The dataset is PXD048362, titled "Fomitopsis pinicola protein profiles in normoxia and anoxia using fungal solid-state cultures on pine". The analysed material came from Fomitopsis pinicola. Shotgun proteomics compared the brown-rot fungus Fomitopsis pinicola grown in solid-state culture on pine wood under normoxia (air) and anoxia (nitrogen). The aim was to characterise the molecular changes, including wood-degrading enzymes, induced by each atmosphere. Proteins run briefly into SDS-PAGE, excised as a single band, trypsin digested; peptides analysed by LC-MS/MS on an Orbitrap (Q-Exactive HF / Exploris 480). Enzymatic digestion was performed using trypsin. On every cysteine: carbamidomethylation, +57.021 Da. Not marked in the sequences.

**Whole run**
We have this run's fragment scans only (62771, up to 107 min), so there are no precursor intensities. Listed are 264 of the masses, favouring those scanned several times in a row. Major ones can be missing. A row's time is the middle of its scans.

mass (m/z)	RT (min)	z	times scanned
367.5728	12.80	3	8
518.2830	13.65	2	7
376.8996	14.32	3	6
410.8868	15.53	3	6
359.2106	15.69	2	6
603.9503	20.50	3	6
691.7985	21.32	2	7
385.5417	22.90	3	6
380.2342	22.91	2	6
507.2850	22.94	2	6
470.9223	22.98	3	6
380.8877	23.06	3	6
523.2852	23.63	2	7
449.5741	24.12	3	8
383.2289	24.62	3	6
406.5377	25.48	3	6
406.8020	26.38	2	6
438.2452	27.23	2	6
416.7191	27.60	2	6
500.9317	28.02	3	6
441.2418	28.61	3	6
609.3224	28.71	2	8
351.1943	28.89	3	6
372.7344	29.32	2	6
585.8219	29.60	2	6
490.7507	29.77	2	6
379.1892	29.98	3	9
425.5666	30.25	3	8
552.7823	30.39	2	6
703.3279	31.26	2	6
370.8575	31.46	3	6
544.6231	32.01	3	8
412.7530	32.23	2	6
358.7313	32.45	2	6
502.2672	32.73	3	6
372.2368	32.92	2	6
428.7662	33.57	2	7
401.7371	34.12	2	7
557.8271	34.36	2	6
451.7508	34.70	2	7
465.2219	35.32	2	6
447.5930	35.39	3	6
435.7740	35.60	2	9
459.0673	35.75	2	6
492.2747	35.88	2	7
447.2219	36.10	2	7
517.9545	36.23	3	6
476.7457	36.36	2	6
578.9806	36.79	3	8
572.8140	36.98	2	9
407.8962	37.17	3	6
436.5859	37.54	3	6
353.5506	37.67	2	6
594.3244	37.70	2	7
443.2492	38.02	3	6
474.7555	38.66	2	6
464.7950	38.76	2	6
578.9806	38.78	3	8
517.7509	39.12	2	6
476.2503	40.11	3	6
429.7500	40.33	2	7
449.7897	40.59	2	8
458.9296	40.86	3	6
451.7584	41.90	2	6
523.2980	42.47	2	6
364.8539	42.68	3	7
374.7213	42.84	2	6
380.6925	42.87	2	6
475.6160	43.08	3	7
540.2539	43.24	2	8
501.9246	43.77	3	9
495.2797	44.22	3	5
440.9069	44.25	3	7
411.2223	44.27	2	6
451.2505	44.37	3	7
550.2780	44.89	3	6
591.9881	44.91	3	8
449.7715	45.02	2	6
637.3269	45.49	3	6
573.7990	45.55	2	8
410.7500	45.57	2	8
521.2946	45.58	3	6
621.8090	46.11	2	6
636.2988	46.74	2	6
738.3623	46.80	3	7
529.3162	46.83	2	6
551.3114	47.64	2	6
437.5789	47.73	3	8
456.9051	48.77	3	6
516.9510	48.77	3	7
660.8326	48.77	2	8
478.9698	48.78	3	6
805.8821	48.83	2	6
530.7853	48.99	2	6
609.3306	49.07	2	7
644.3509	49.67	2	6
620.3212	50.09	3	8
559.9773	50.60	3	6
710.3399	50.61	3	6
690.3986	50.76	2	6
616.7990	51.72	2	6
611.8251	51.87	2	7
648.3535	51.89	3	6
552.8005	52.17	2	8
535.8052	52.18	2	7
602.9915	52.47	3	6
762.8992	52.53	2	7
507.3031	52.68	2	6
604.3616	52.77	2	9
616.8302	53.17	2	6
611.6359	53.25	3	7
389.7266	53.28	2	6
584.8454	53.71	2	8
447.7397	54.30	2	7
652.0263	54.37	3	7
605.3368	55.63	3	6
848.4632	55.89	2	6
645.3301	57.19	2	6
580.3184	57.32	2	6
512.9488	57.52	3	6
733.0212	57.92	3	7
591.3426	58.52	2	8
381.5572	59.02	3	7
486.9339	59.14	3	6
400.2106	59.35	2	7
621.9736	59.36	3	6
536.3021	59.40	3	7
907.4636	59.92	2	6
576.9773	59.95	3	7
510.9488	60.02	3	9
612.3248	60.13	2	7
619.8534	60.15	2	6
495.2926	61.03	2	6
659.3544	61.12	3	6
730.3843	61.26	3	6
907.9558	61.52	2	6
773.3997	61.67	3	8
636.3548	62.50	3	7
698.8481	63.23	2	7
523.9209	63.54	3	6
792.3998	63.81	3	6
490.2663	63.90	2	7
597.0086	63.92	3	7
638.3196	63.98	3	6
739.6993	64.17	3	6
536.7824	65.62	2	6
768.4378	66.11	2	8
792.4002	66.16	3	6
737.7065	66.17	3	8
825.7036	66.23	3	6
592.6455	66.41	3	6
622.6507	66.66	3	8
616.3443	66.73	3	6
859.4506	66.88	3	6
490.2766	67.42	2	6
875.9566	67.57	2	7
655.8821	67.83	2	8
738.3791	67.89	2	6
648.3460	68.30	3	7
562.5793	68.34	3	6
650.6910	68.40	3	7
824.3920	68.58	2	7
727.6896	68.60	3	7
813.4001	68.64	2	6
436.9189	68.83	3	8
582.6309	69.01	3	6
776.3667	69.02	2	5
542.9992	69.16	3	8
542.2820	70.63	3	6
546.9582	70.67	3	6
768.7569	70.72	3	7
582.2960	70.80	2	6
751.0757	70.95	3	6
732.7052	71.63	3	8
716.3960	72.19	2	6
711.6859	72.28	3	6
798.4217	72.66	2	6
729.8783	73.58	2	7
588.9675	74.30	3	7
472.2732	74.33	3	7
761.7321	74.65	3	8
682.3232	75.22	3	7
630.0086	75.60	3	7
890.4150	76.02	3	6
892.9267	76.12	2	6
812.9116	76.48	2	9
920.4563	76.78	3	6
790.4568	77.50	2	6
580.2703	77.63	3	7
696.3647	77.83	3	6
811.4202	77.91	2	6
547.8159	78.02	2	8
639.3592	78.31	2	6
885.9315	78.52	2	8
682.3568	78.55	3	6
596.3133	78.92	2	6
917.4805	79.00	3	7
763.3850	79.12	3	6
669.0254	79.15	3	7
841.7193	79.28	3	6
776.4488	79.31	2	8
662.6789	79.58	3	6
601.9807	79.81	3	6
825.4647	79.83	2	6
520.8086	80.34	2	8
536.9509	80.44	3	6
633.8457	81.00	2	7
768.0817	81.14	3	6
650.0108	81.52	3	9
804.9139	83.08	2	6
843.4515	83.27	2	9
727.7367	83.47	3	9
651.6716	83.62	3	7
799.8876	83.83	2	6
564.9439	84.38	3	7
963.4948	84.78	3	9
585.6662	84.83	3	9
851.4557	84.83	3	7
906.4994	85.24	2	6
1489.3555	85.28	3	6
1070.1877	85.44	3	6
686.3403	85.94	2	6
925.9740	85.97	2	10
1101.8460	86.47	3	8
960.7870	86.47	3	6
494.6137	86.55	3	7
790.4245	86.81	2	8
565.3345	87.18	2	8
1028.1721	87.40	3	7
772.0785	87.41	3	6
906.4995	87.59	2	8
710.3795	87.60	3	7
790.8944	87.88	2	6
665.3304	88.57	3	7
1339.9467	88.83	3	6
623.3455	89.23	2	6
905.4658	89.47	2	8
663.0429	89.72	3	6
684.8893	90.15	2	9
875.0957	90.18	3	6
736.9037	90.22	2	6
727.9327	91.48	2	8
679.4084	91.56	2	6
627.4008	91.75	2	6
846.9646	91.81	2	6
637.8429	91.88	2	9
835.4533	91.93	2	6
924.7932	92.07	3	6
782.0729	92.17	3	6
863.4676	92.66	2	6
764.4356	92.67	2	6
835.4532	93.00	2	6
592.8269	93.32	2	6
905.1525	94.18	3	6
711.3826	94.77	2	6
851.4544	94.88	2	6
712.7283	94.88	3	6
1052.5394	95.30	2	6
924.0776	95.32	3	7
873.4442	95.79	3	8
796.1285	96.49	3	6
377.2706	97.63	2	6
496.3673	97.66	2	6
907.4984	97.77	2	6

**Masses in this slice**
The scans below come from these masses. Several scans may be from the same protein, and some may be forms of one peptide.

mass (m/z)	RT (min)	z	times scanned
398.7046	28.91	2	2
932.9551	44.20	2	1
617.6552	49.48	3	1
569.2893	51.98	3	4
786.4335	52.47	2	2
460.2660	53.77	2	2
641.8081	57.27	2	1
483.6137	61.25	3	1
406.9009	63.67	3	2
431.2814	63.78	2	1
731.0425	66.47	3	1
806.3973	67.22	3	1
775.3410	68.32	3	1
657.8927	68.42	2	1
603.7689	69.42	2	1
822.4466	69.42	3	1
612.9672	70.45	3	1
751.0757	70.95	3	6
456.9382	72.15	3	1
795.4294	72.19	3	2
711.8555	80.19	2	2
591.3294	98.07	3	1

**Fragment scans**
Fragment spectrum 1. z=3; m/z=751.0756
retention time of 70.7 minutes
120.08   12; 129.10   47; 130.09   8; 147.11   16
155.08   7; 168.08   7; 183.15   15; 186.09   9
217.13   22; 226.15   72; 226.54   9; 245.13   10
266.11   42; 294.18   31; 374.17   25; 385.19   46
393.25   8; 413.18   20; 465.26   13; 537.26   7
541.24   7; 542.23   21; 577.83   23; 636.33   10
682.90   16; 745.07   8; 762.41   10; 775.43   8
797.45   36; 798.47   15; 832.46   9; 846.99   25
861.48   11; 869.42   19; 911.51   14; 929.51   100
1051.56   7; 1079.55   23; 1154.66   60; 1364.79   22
Assigned peaks: {"y1": 147.11, "y2": 294.18, "y3": 393.25, "y7": 775.43, "y8": 832.46, "y9": 929.51, "y9^2": 465.26, "y11": 1154.66, "y11^2": 577.83, "y13": 1364.79, "y13^2": 682.90, "y16^2": 797.45, "y17^2": 846.99, "y18^2": 911.51, "b2": 186.09, "y1-18": 129.10, "y1-17": 130.09, "b2-18": 168.08, "b3-17": 266.11, "b4-17": 413.18, "b5-18": 541.24, "b5-17": 542.23, "b9-18": 869.42, "b11-18": 1079.55, "p-18^3": 745.07, "int(GP)": 155.08, "int(PF-28)": 217.13, "int(PK)": 226.15, "int(PF)": 245.13, "int(PFE)": 374.17, "immonium F": 120.08}
Candidates:
1) QGPFEVGTAPIPKPGPGEVVFK | likely, 75%

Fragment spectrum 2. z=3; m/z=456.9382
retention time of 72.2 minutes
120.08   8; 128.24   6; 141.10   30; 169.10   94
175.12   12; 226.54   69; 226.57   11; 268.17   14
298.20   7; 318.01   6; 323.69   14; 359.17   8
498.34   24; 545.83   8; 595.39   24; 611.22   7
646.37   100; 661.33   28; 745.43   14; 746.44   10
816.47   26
Assigned peaks: {"y1": 175.12, "y4": 498.34, "y5": 595.39, "y5^2": 298.20, "b5": 661.33, "immonium F": 120.08}
Candidates:
1) IRDFEIPPLLR | probable, 90%
Protein: Xylanolytic transcriptional activator regulatory domain-containing protein (FOMPIDRAFT_1155952, S8EJE7, Fomitopsis schrenkii)

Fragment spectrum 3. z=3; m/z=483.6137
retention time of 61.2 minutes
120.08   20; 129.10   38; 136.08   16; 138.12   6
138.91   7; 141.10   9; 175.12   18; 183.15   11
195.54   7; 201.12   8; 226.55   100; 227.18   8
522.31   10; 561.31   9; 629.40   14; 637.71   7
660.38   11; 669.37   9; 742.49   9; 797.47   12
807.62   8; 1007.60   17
Assigned peaks: {"y1": 175.12, "y4": 522.31, "y5": 669.37, "y6": 797.47, "y8": 1007.60, "a2": 141.10, "immonium F": 120.08}
Candidates:
1) APSSVPIKFFTVR | probable, 90%
Protein: Probable electron transfer flavoprotein subunit alpha (FOMPIDRAFT_147008, S8F5E5, Fomitopsis schrenkii)

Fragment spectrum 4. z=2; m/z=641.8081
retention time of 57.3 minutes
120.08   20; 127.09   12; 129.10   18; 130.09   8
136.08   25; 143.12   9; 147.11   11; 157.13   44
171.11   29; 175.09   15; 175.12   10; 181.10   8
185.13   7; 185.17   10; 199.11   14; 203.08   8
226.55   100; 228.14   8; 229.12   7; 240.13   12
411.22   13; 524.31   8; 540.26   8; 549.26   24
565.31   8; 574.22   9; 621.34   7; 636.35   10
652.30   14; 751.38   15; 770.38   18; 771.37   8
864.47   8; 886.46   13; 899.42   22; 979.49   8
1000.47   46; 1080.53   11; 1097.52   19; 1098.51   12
Assigned peaks: {"y1": 175.12, "y5": 652.30, "y6": 751.38, "y7": 864.47, "y8": 979.49, "y9": 1080.53, "b2": 203.08, "a2": 175.09, "immonium Y": 136.08}
Candidates:
1) AMTDLVDAYQR | confident, 99%
Protein: COP9 signalosome complex subunit 2 (FOMPIDRAFT_1028754, S8FZ54, Fomitopsis schrenkii)
Likely interfering peptide: AIPTEMDLTYK, 2+, precursor 641.32. Ions: y1 147.11, b2 185.13, y3 411.22, y4 524.31, y6 770.38, y7 899.42, y8 1000.47, y9 1097.52

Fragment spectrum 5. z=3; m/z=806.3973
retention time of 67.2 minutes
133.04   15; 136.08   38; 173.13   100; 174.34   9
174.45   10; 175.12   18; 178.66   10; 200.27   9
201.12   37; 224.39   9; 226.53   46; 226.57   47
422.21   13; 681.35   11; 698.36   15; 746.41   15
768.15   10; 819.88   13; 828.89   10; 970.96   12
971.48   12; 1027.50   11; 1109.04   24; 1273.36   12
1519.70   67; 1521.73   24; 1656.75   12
Assigned peaks: {"y1": 175.12, "y13": 1519.70, "y14": 1656.75, "y14^2": 828.89, "y17^2": 970.96, "y18^2": 1027.50, "y19^2": 1109.04, "b2": 201.12, "y7-18^2": 422.21, "y14-18^2": 819.88, "a2": 173.13, "immonium C(cam)": 133.04, "immonium Y": 136.08}
Candidates:
1) TVYLGNIHPETTTEDLCNAIR | probable, 90%
Protein: RRM domain-containing protein (FOMPIDRAFT_1049739, S8E6Y3, Fomitopsis schrenkii)

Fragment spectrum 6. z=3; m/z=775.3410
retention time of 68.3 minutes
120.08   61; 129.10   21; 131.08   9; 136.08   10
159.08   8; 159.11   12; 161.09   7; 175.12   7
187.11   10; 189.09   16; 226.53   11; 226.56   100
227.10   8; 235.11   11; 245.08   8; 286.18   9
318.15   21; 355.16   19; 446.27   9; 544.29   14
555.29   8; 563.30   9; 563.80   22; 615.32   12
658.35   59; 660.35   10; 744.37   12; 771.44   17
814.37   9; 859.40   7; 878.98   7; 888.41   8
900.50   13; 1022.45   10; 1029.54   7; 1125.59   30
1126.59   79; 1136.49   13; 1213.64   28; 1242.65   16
Assigned peaks: {"y1": 175.12, "y5": 544.29, "y6": 615.32, "y7": 744.37, "y8": 859.40, "y9": 1022.45, "y10": 1136.49, "y14^2": 814.37, "b2": 159.08, "a2": 131.08, "immonium F": 120.08, "immonium Y": 136.08}
Candidates:
1) ASEDFFESFKNYDEAGSPQR | probable, 90%
Protein: COP9 signalosome complex subunit 2 (FOMPIDRAFT_1028754, S8FZ54, Fomitopsis schrenkii)
Likely interfering peptide: STFSPEQIPDLTGR, 2+, precursor 774.39. Ions: b2 189.09, y4 446.27, y6 658.35, y7 771.44, y10 1125.59

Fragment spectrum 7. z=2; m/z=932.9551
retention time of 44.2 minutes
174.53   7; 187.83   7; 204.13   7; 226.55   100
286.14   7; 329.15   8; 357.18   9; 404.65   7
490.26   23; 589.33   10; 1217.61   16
Assigned peaks: {"y2": 204.13, "y5": 490.26, "y6": 589.33, "y12": 1217.61, "b4": 357.18}
Candidates:
1) AAVDAGYADNSLQVGQTGK | probable, 90%
Protein: Probable electron transfer flavoprotein subunit alpha (FOMPIDRAFT_147008, S8F5E5, Fomitopsis schrenkii)

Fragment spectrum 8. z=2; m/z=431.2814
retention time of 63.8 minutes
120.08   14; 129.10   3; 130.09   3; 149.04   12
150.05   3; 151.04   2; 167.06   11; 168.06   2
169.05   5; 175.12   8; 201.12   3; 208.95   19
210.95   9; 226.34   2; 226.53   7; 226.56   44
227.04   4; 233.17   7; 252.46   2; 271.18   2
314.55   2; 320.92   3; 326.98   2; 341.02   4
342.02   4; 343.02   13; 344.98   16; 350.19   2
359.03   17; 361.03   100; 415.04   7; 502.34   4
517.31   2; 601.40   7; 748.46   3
Assigned peaks: {"y1": 175.12, "y4": 502.34, "y5": 601.40, "y6": 748.46, "y2-17": 271.18, "a2": 233.17, "immonium F": 120.08}
Candidates:
1) LFVTIIR | probable, 90%
Protein: GST C-terminal domain-containing protein (FOMPIDRAFT_1022961, S8EBU6, Fomitopsis schrenkii)

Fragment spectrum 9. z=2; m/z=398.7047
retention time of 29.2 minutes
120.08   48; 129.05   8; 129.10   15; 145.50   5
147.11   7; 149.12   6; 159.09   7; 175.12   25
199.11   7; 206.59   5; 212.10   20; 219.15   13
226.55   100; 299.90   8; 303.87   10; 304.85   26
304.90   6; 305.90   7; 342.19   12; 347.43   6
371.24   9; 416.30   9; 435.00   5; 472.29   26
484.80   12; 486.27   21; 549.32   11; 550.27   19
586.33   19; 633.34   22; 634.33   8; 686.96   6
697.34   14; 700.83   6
Assigned peaks: none made
Candidates: unidentified

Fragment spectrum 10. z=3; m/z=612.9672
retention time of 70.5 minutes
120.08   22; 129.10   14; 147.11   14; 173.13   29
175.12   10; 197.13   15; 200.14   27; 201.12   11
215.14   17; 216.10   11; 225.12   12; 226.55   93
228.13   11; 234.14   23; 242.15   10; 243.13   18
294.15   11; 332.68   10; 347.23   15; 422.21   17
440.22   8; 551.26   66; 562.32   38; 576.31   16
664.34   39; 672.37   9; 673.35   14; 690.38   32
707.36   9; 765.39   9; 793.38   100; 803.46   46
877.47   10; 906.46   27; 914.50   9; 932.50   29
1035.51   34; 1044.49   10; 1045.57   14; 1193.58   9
Assigned peaks: {"y1": 175.12, "y5": 707.36, "y7": 877.47, "y10": 1193.58, "b2": 228.13, "a2": 200.14, "immonium F": 120.08}
Candidates:
1) NLDTSIDSNGLFTHFR | likely, 80%
Protein: RRM domain-containing protein (FOMPIDRAFT_1146333, S8EB96, Fomitopsis schrenkii), if the peptide is right

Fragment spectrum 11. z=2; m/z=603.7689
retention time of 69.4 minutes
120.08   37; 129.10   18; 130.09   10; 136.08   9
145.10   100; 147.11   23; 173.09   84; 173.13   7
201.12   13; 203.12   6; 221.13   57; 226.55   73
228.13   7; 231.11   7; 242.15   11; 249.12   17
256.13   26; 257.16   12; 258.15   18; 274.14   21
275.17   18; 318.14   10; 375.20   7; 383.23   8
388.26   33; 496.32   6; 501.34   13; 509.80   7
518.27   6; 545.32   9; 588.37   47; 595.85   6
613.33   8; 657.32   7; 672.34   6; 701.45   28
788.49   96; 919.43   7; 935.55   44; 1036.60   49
Assigned peaks: {"y1": 147.11, "y5": 657.32, "y7": 919.43, "y1-18": 129.10, "y1-17": 130.09, "immonium F": 120.08}
Candidates:
1) ASEDFFESFK | likely, 65%
Protein: COP9 signalosome complex subunit 2 (FOMPIDRAFT_1028754, S8FZ54, Fomitopsis schrenkii), if the peptide is right

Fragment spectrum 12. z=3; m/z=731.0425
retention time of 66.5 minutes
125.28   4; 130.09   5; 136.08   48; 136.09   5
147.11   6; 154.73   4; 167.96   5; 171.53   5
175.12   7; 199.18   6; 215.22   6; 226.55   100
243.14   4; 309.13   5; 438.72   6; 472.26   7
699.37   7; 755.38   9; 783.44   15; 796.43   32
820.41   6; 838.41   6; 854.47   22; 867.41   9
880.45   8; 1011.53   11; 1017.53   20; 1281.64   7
Assigned peaks: {"y1": 175.12, "y4": 472.26, "y7": 699.37, "y8": 796.43, "y10": 1011.53, "b7": 783.44, "b8": 854.47, "b9": 1017.53, "b11": 1281.64, "immonium Y": 136.08}
Candidates:
1) RLDVAIDAYYTNPGGLPAER | probable, 90%
Protein: Defective in cullin neddylation protein (FOMPIDRAFT_1051135, S8E141, Fomitopsis schrenkii)

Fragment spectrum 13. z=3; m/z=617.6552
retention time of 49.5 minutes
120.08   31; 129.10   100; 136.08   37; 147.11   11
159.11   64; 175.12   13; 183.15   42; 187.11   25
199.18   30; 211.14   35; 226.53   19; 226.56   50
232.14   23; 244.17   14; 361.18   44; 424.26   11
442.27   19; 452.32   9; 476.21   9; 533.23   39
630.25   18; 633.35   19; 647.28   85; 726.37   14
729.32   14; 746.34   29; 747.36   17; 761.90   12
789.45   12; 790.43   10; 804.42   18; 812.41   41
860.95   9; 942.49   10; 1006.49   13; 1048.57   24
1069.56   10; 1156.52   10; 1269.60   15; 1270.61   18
Assigned peaks: {"y1": 175.12, "y11^2": 633.35, "y13^2": 726.37, "y14^2": 761.90, "y15^2": 812.41, "immonium F": 120.08}
Candidates:
1) VQTAADGSFLRPASQFR | probable, 90%
Protein: GST C-terminal domain-containing protein (FOMPIDRAFT_1022961, S8EBU6, Fomitopsis schrenkii)

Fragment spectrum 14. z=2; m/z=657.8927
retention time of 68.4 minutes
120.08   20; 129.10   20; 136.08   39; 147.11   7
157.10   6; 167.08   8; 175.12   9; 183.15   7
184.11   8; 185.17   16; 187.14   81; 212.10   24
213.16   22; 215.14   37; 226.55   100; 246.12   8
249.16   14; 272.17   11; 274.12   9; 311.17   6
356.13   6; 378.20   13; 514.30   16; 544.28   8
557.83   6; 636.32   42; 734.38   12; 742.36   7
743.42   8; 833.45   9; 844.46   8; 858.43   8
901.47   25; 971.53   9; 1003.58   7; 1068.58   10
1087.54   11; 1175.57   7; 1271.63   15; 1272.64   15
Assigned peaks: {"y1": 147.11, "y5": 514.30, "y7": 734.38, "y8": 833.45, "b2": 213.16, "y1-18": 129.10, "a2": 185.17, "immonium Y": 136.08}
Candidates:
1) LVVGLVGYPNVGK | confident, 99%
Protein: Putative LSG1-large-subunit GTPase (DAEQUDRAFT_701274, A0A165UKX8, Daedalea quercina)

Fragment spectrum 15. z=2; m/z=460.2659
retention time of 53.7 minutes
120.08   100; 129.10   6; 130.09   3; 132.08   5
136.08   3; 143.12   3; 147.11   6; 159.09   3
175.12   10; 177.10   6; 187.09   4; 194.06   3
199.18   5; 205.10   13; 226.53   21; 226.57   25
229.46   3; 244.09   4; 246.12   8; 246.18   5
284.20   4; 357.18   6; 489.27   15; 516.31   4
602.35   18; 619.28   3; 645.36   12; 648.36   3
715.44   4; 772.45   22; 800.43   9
Assigned peaks: {"y1": 147.11, "y2": 246.18, "y4": 489.27, "y5": 602.35, "y6": 715.44, "y7": 772.45, "b2": 205.10, "y1-18": 129.10, "y1-17": 130.09, "b2-18": 187.09, "a2": 177.10, "int(DQ)": 244.09, "int(GLI)": 284.20, "int(IDQ)": 357.18, "immonium F": 120.08}
Candidates:
1) FGLIDQVK | confident, 99%
Protein: RRM domain-containing protein (FOMPIDRAFT_1049739, S8E6Y3, Fomitopsis schrenkii)

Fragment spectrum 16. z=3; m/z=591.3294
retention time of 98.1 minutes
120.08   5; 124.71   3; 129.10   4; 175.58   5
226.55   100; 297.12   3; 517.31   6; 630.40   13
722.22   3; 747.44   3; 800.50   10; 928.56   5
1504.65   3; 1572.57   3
Assigned peaks: {"y4": 517.31, "y5": 630.40, "y7": 800.50, "y8": 928.56}
Candidates:
1) LGVDSIAGMQGLLTQLR | probable, 90%
Protein: Defective in cullin neddylation protein (FOMPIDRAFT_1051135, S8E141, Fomitopsis schrenkii)

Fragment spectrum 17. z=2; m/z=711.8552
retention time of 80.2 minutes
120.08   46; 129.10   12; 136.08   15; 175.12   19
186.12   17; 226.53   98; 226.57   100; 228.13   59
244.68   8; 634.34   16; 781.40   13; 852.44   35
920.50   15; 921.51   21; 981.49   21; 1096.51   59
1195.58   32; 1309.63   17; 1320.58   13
Assigned peaks: {"y1": 175.12, "y5": 634.34, "y6": 781.40, "y7": 852.44, "y8": 981.49, "y9": 1096.51, "y10": 1195.58, "y11": 1309.63, "b2": 228.13, "immonium F": 120.08}
Candidates:
1) INVDEAFCSLVR | confident, 99%
Protein: Ras protein (DAEQUDRAFT_808188, A0A165TJ51, Daedalea quercina)

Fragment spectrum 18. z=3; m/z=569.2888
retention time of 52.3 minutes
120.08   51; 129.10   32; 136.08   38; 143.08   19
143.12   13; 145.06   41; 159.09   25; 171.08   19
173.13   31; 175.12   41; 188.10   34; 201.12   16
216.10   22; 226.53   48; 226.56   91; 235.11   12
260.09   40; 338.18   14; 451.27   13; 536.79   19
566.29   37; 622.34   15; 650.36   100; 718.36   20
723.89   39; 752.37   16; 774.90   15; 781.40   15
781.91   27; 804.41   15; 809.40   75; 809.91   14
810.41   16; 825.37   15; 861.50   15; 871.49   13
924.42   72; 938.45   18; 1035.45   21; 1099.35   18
Assigned peaks: {"y1": 175.12, "y9^2": 536.79, "y12^2": 650.36, "y13^2": 723.89, "y14^2": 781.40, "y15^2": 809.91, "b2": 145.06, "b3": 260.09, "immonium F": 120.08, "y15^2 M+1": 810.41}
Candidates:
1) SGDFGGIRLPETETAR | probable, 90%
Protein: ABC transporter domain-containing protein (FOMPIDRAFT_1119813, S8EEX5, Fomitopsis schrenkii)
Likely interfering peptide: NTDGWDIYR, 2+, precursor 570.26. Ions: b2 216.10, y2 338.18, y4 566.29, y5 752.37, y6 809.40, y7 924.42

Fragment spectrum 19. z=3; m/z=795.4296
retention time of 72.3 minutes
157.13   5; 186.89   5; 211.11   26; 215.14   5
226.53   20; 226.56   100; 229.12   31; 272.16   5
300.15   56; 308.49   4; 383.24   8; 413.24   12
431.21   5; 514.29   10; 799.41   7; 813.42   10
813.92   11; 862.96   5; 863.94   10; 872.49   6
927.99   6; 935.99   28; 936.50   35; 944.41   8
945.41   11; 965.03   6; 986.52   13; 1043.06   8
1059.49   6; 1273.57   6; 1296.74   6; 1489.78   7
Assigned peaks: {"y3": 383.24, "y16^2": 935.99, "y17^2": 986.52, "y18^2": 1043.06, "b2": 229.12, "b3": 300.15, "b4": 413.24, "b5": 514.29, "b2-18": 211.11, "a3": 272.16, "int(LT)": 215.14, "y16^2 M+1": 936.50}
Candidates:
1) [Acetyl]-SVALTPSNYLGFNRPLTQHVK | probable, 90%
Protein: MSP domain-containing protein (FOMPIDRAFT_1155708, S8EIR8, Fomitopsis schrenkii)

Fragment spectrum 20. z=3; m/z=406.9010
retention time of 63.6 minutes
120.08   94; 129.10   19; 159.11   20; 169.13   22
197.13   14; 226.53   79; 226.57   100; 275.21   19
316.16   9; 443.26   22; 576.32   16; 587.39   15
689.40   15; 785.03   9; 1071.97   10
Assigned peaks: {"y2": 275.21, "y4": 576.32, "y5": 689.40, "y7^2": 443.26, "y1-18": 129.10, "b3-18": 316.16, "immonium F": 120.08}
Candidates:
1) FSVPVLWDKK | probable, 90%
Protein: GST C-terminal domain-containing protein (FOMPIDRAFT_1022961, S8EBU6, Fomitopsis schrenkii)

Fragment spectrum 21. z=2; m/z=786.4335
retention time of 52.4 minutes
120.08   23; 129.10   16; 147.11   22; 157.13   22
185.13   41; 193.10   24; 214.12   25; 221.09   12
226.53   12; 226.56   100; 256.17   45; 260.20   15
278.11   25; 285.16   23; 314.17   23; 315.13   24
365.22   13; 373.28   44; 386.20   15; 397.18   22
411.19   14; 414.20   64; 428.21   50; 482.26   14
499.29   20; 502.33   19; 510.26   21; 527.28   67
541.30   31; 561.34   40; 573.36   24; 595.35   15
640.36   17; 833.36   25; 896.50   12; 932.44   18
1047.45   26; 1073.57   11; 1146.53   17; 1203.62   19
Assigned peaks: {"y1": 147.11, "y3": 365.22, "y5": 561.34, "y11": 1203.62, "b2": 185.13, "b3": 256.17, "y1-18": 129.10, "a2": 157.13, "immonium F": 120.08}
Candidates:
1) ALAITNNNAQPVAFK | probable, 90%
Protein: MSP domain-containing protein (FOMPIDRAFT_1155708, S8EIR8, Fomitopsis schrenkii)
Likely interfering peptide: GYGFVDVGDEEQQK, 2+, precursor 785.86. Ions: b2 221.09, b3 278.11, y7 833.36, y8 932.44, y9 1047.45, y10 1146.53

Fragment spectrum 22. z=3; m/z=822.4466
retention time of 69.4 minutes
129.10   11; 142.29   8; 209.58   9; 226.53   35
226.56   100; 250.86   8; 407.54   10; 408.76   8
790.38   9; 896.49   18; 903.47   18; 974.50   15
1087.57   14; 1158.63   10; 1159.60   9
Assigned peaks: {"y7": 790.38, "y8": 903.47, "y9": 974.50, "y10": 1087.57, "y11": 1158.63, "b9": 896.49}
Candidates:
1) IGWGKPSAVPSQVALAIQQSNASR | probable, 90%
Protein: RRM domain-containing protein (FOMPIDRAFT_1049739, S8E6Y3, Fomitopsis schrenkii)

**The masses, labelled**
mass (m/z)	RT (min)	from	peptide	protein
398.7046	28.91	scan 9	unknown	-
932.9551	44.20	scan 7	AAVDAGYADNSLQVGQTGK	Probable electron transfer flavoprotein subunit alpha (S8F5E5)
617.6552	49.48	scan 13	VQTAADGSFLRPASQFR	GST C-terminal domain-containing protein (S8EBU6)
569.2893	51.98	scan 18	SGDFGGIRLPETETAR	ABC transporter domain-containing protein (S8EEX5)
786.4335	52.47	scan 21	ALAITNNNAQPVAFK	MSP domain-containing protein (S8EIR8)
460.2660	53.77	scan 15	FGLIDQVK	RRM domain-containing protein (S8E6Y3)
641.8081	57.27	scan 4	AMTDLVDAYQR	COP9 signalosome complex subunit 2 (S8FZ54)
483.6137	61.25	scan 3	APSSVPIKFFTVR	Probable electron transfer flavoprotein subunit alpha (S8F5E5)
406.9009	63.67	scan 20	FSVPVLWDKK	GST C-terminal domain-containing protein (S8EBU6)
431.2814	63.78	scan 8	LFVTIIR	GST C-terminal domain-containing protein (S8EBU6)
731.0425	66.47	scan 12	RLDVAIDAYYTNPGGLPAER	Defective in cullin neddylation protein (S8E141)
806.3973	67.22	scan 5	TVYLGNIHPETTTEDLCNAIR	RRM domain-containing protein (S8E6Y3)
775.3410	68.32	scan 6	ASEDFFESFKNYDEAGSPQR	COP9 signalosome complex subunit 2 (S8FZ54)
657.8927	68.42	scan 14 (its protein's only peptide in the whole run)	LVVGLVGYPNVGK	Putative LSG1-large-subunit GTPase (A0A165UKX8) (rests on one peptide)
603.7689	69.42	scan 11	ASEDFFESFK (uncertain)	COP9 signalosome complex subunit 2 (S8FZ54), if the peptide is right
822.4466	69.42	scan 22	IGWGKPSAVPSQVALAIQQSNASR	RRM domain-containing protein (S8E6Y3)
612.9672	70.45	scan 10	NLDTSIDSNGLFTHFR (uncertain)	RRM domain-containing protein (S8EB96), if the peptide is right
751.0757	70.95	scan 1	QGPFEVGTAPIPKPGPGEVVFK (uncertain)	-
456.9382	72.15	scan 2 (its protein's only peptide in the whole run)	IRDFEIPPLLR	Xylanolytic transcriptional activator regulatory domain-containing protein (S8EJE7) (rests on one peptide)
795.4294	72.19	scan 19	[Acetyl]-SVALTPSNYLGFNRPLTQHVK	MSP domain-containing protein (S8EIR8)
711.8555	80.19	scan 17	INVDEAFCSLVR	Ras protein (A0A165TJ51)
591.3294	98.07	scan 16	LGVDSIAGMQGLLTQLR	Defective in cullin neddylation protein (S8E141)

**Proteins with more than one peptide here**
- Scans 3 and 7: 2 peptides of Probable electron transfer flavoprotein subunit alpha (FOMPIDRAFT_147008, S8F5E5, Fomitopsis schrenkii). These scans cover residues 170-182 and 265-283 of its 348 residues.
- Scans 4 and 6: 2 peptides of COP9 signalosome complex subunit 2 (FOMPIDRAFT_1028754, S8FZ54, Fomitopsis schrenkii). These scans cover residues 262-281 and 318-328 of its 481 residues. Scan 11 may belong here too.
- Scans 5, 15 and 22: 3 peptides of RRM domain-containing protein (FOMPIDRAFT_1049739, S8E6Y3, Fomitopsis schrenkii). These scans cover residues 270-293, 316-323 and 434-454 of its 670 residues.
- Scans 8, 13 and 20: 3 peptides of GST C-terminal domain-containing protein (FOMPIDRAFT_1022961, S8EBU6, Fomitopsis schrenkii). These scans cover residues 51-67, 161-170 and 275-281 of its 357 residues.
- Scans 12 and 16: 2 peptides of Defective in cullin neddylation protein (FOMPIDRAFT_1051135, S8E141, Fomitopsis schrenkii). These scans cover residues 28-47 and 143-159 of its 292 residues.
- Scans 19 and 21: 2 peptides of MSP domain-containing protein (FOMPIDRAFT_1155708, S8EIR8, Fomitopsis schrenkii). These scans cover residues 2-22 and 24-38 of its 335 residues.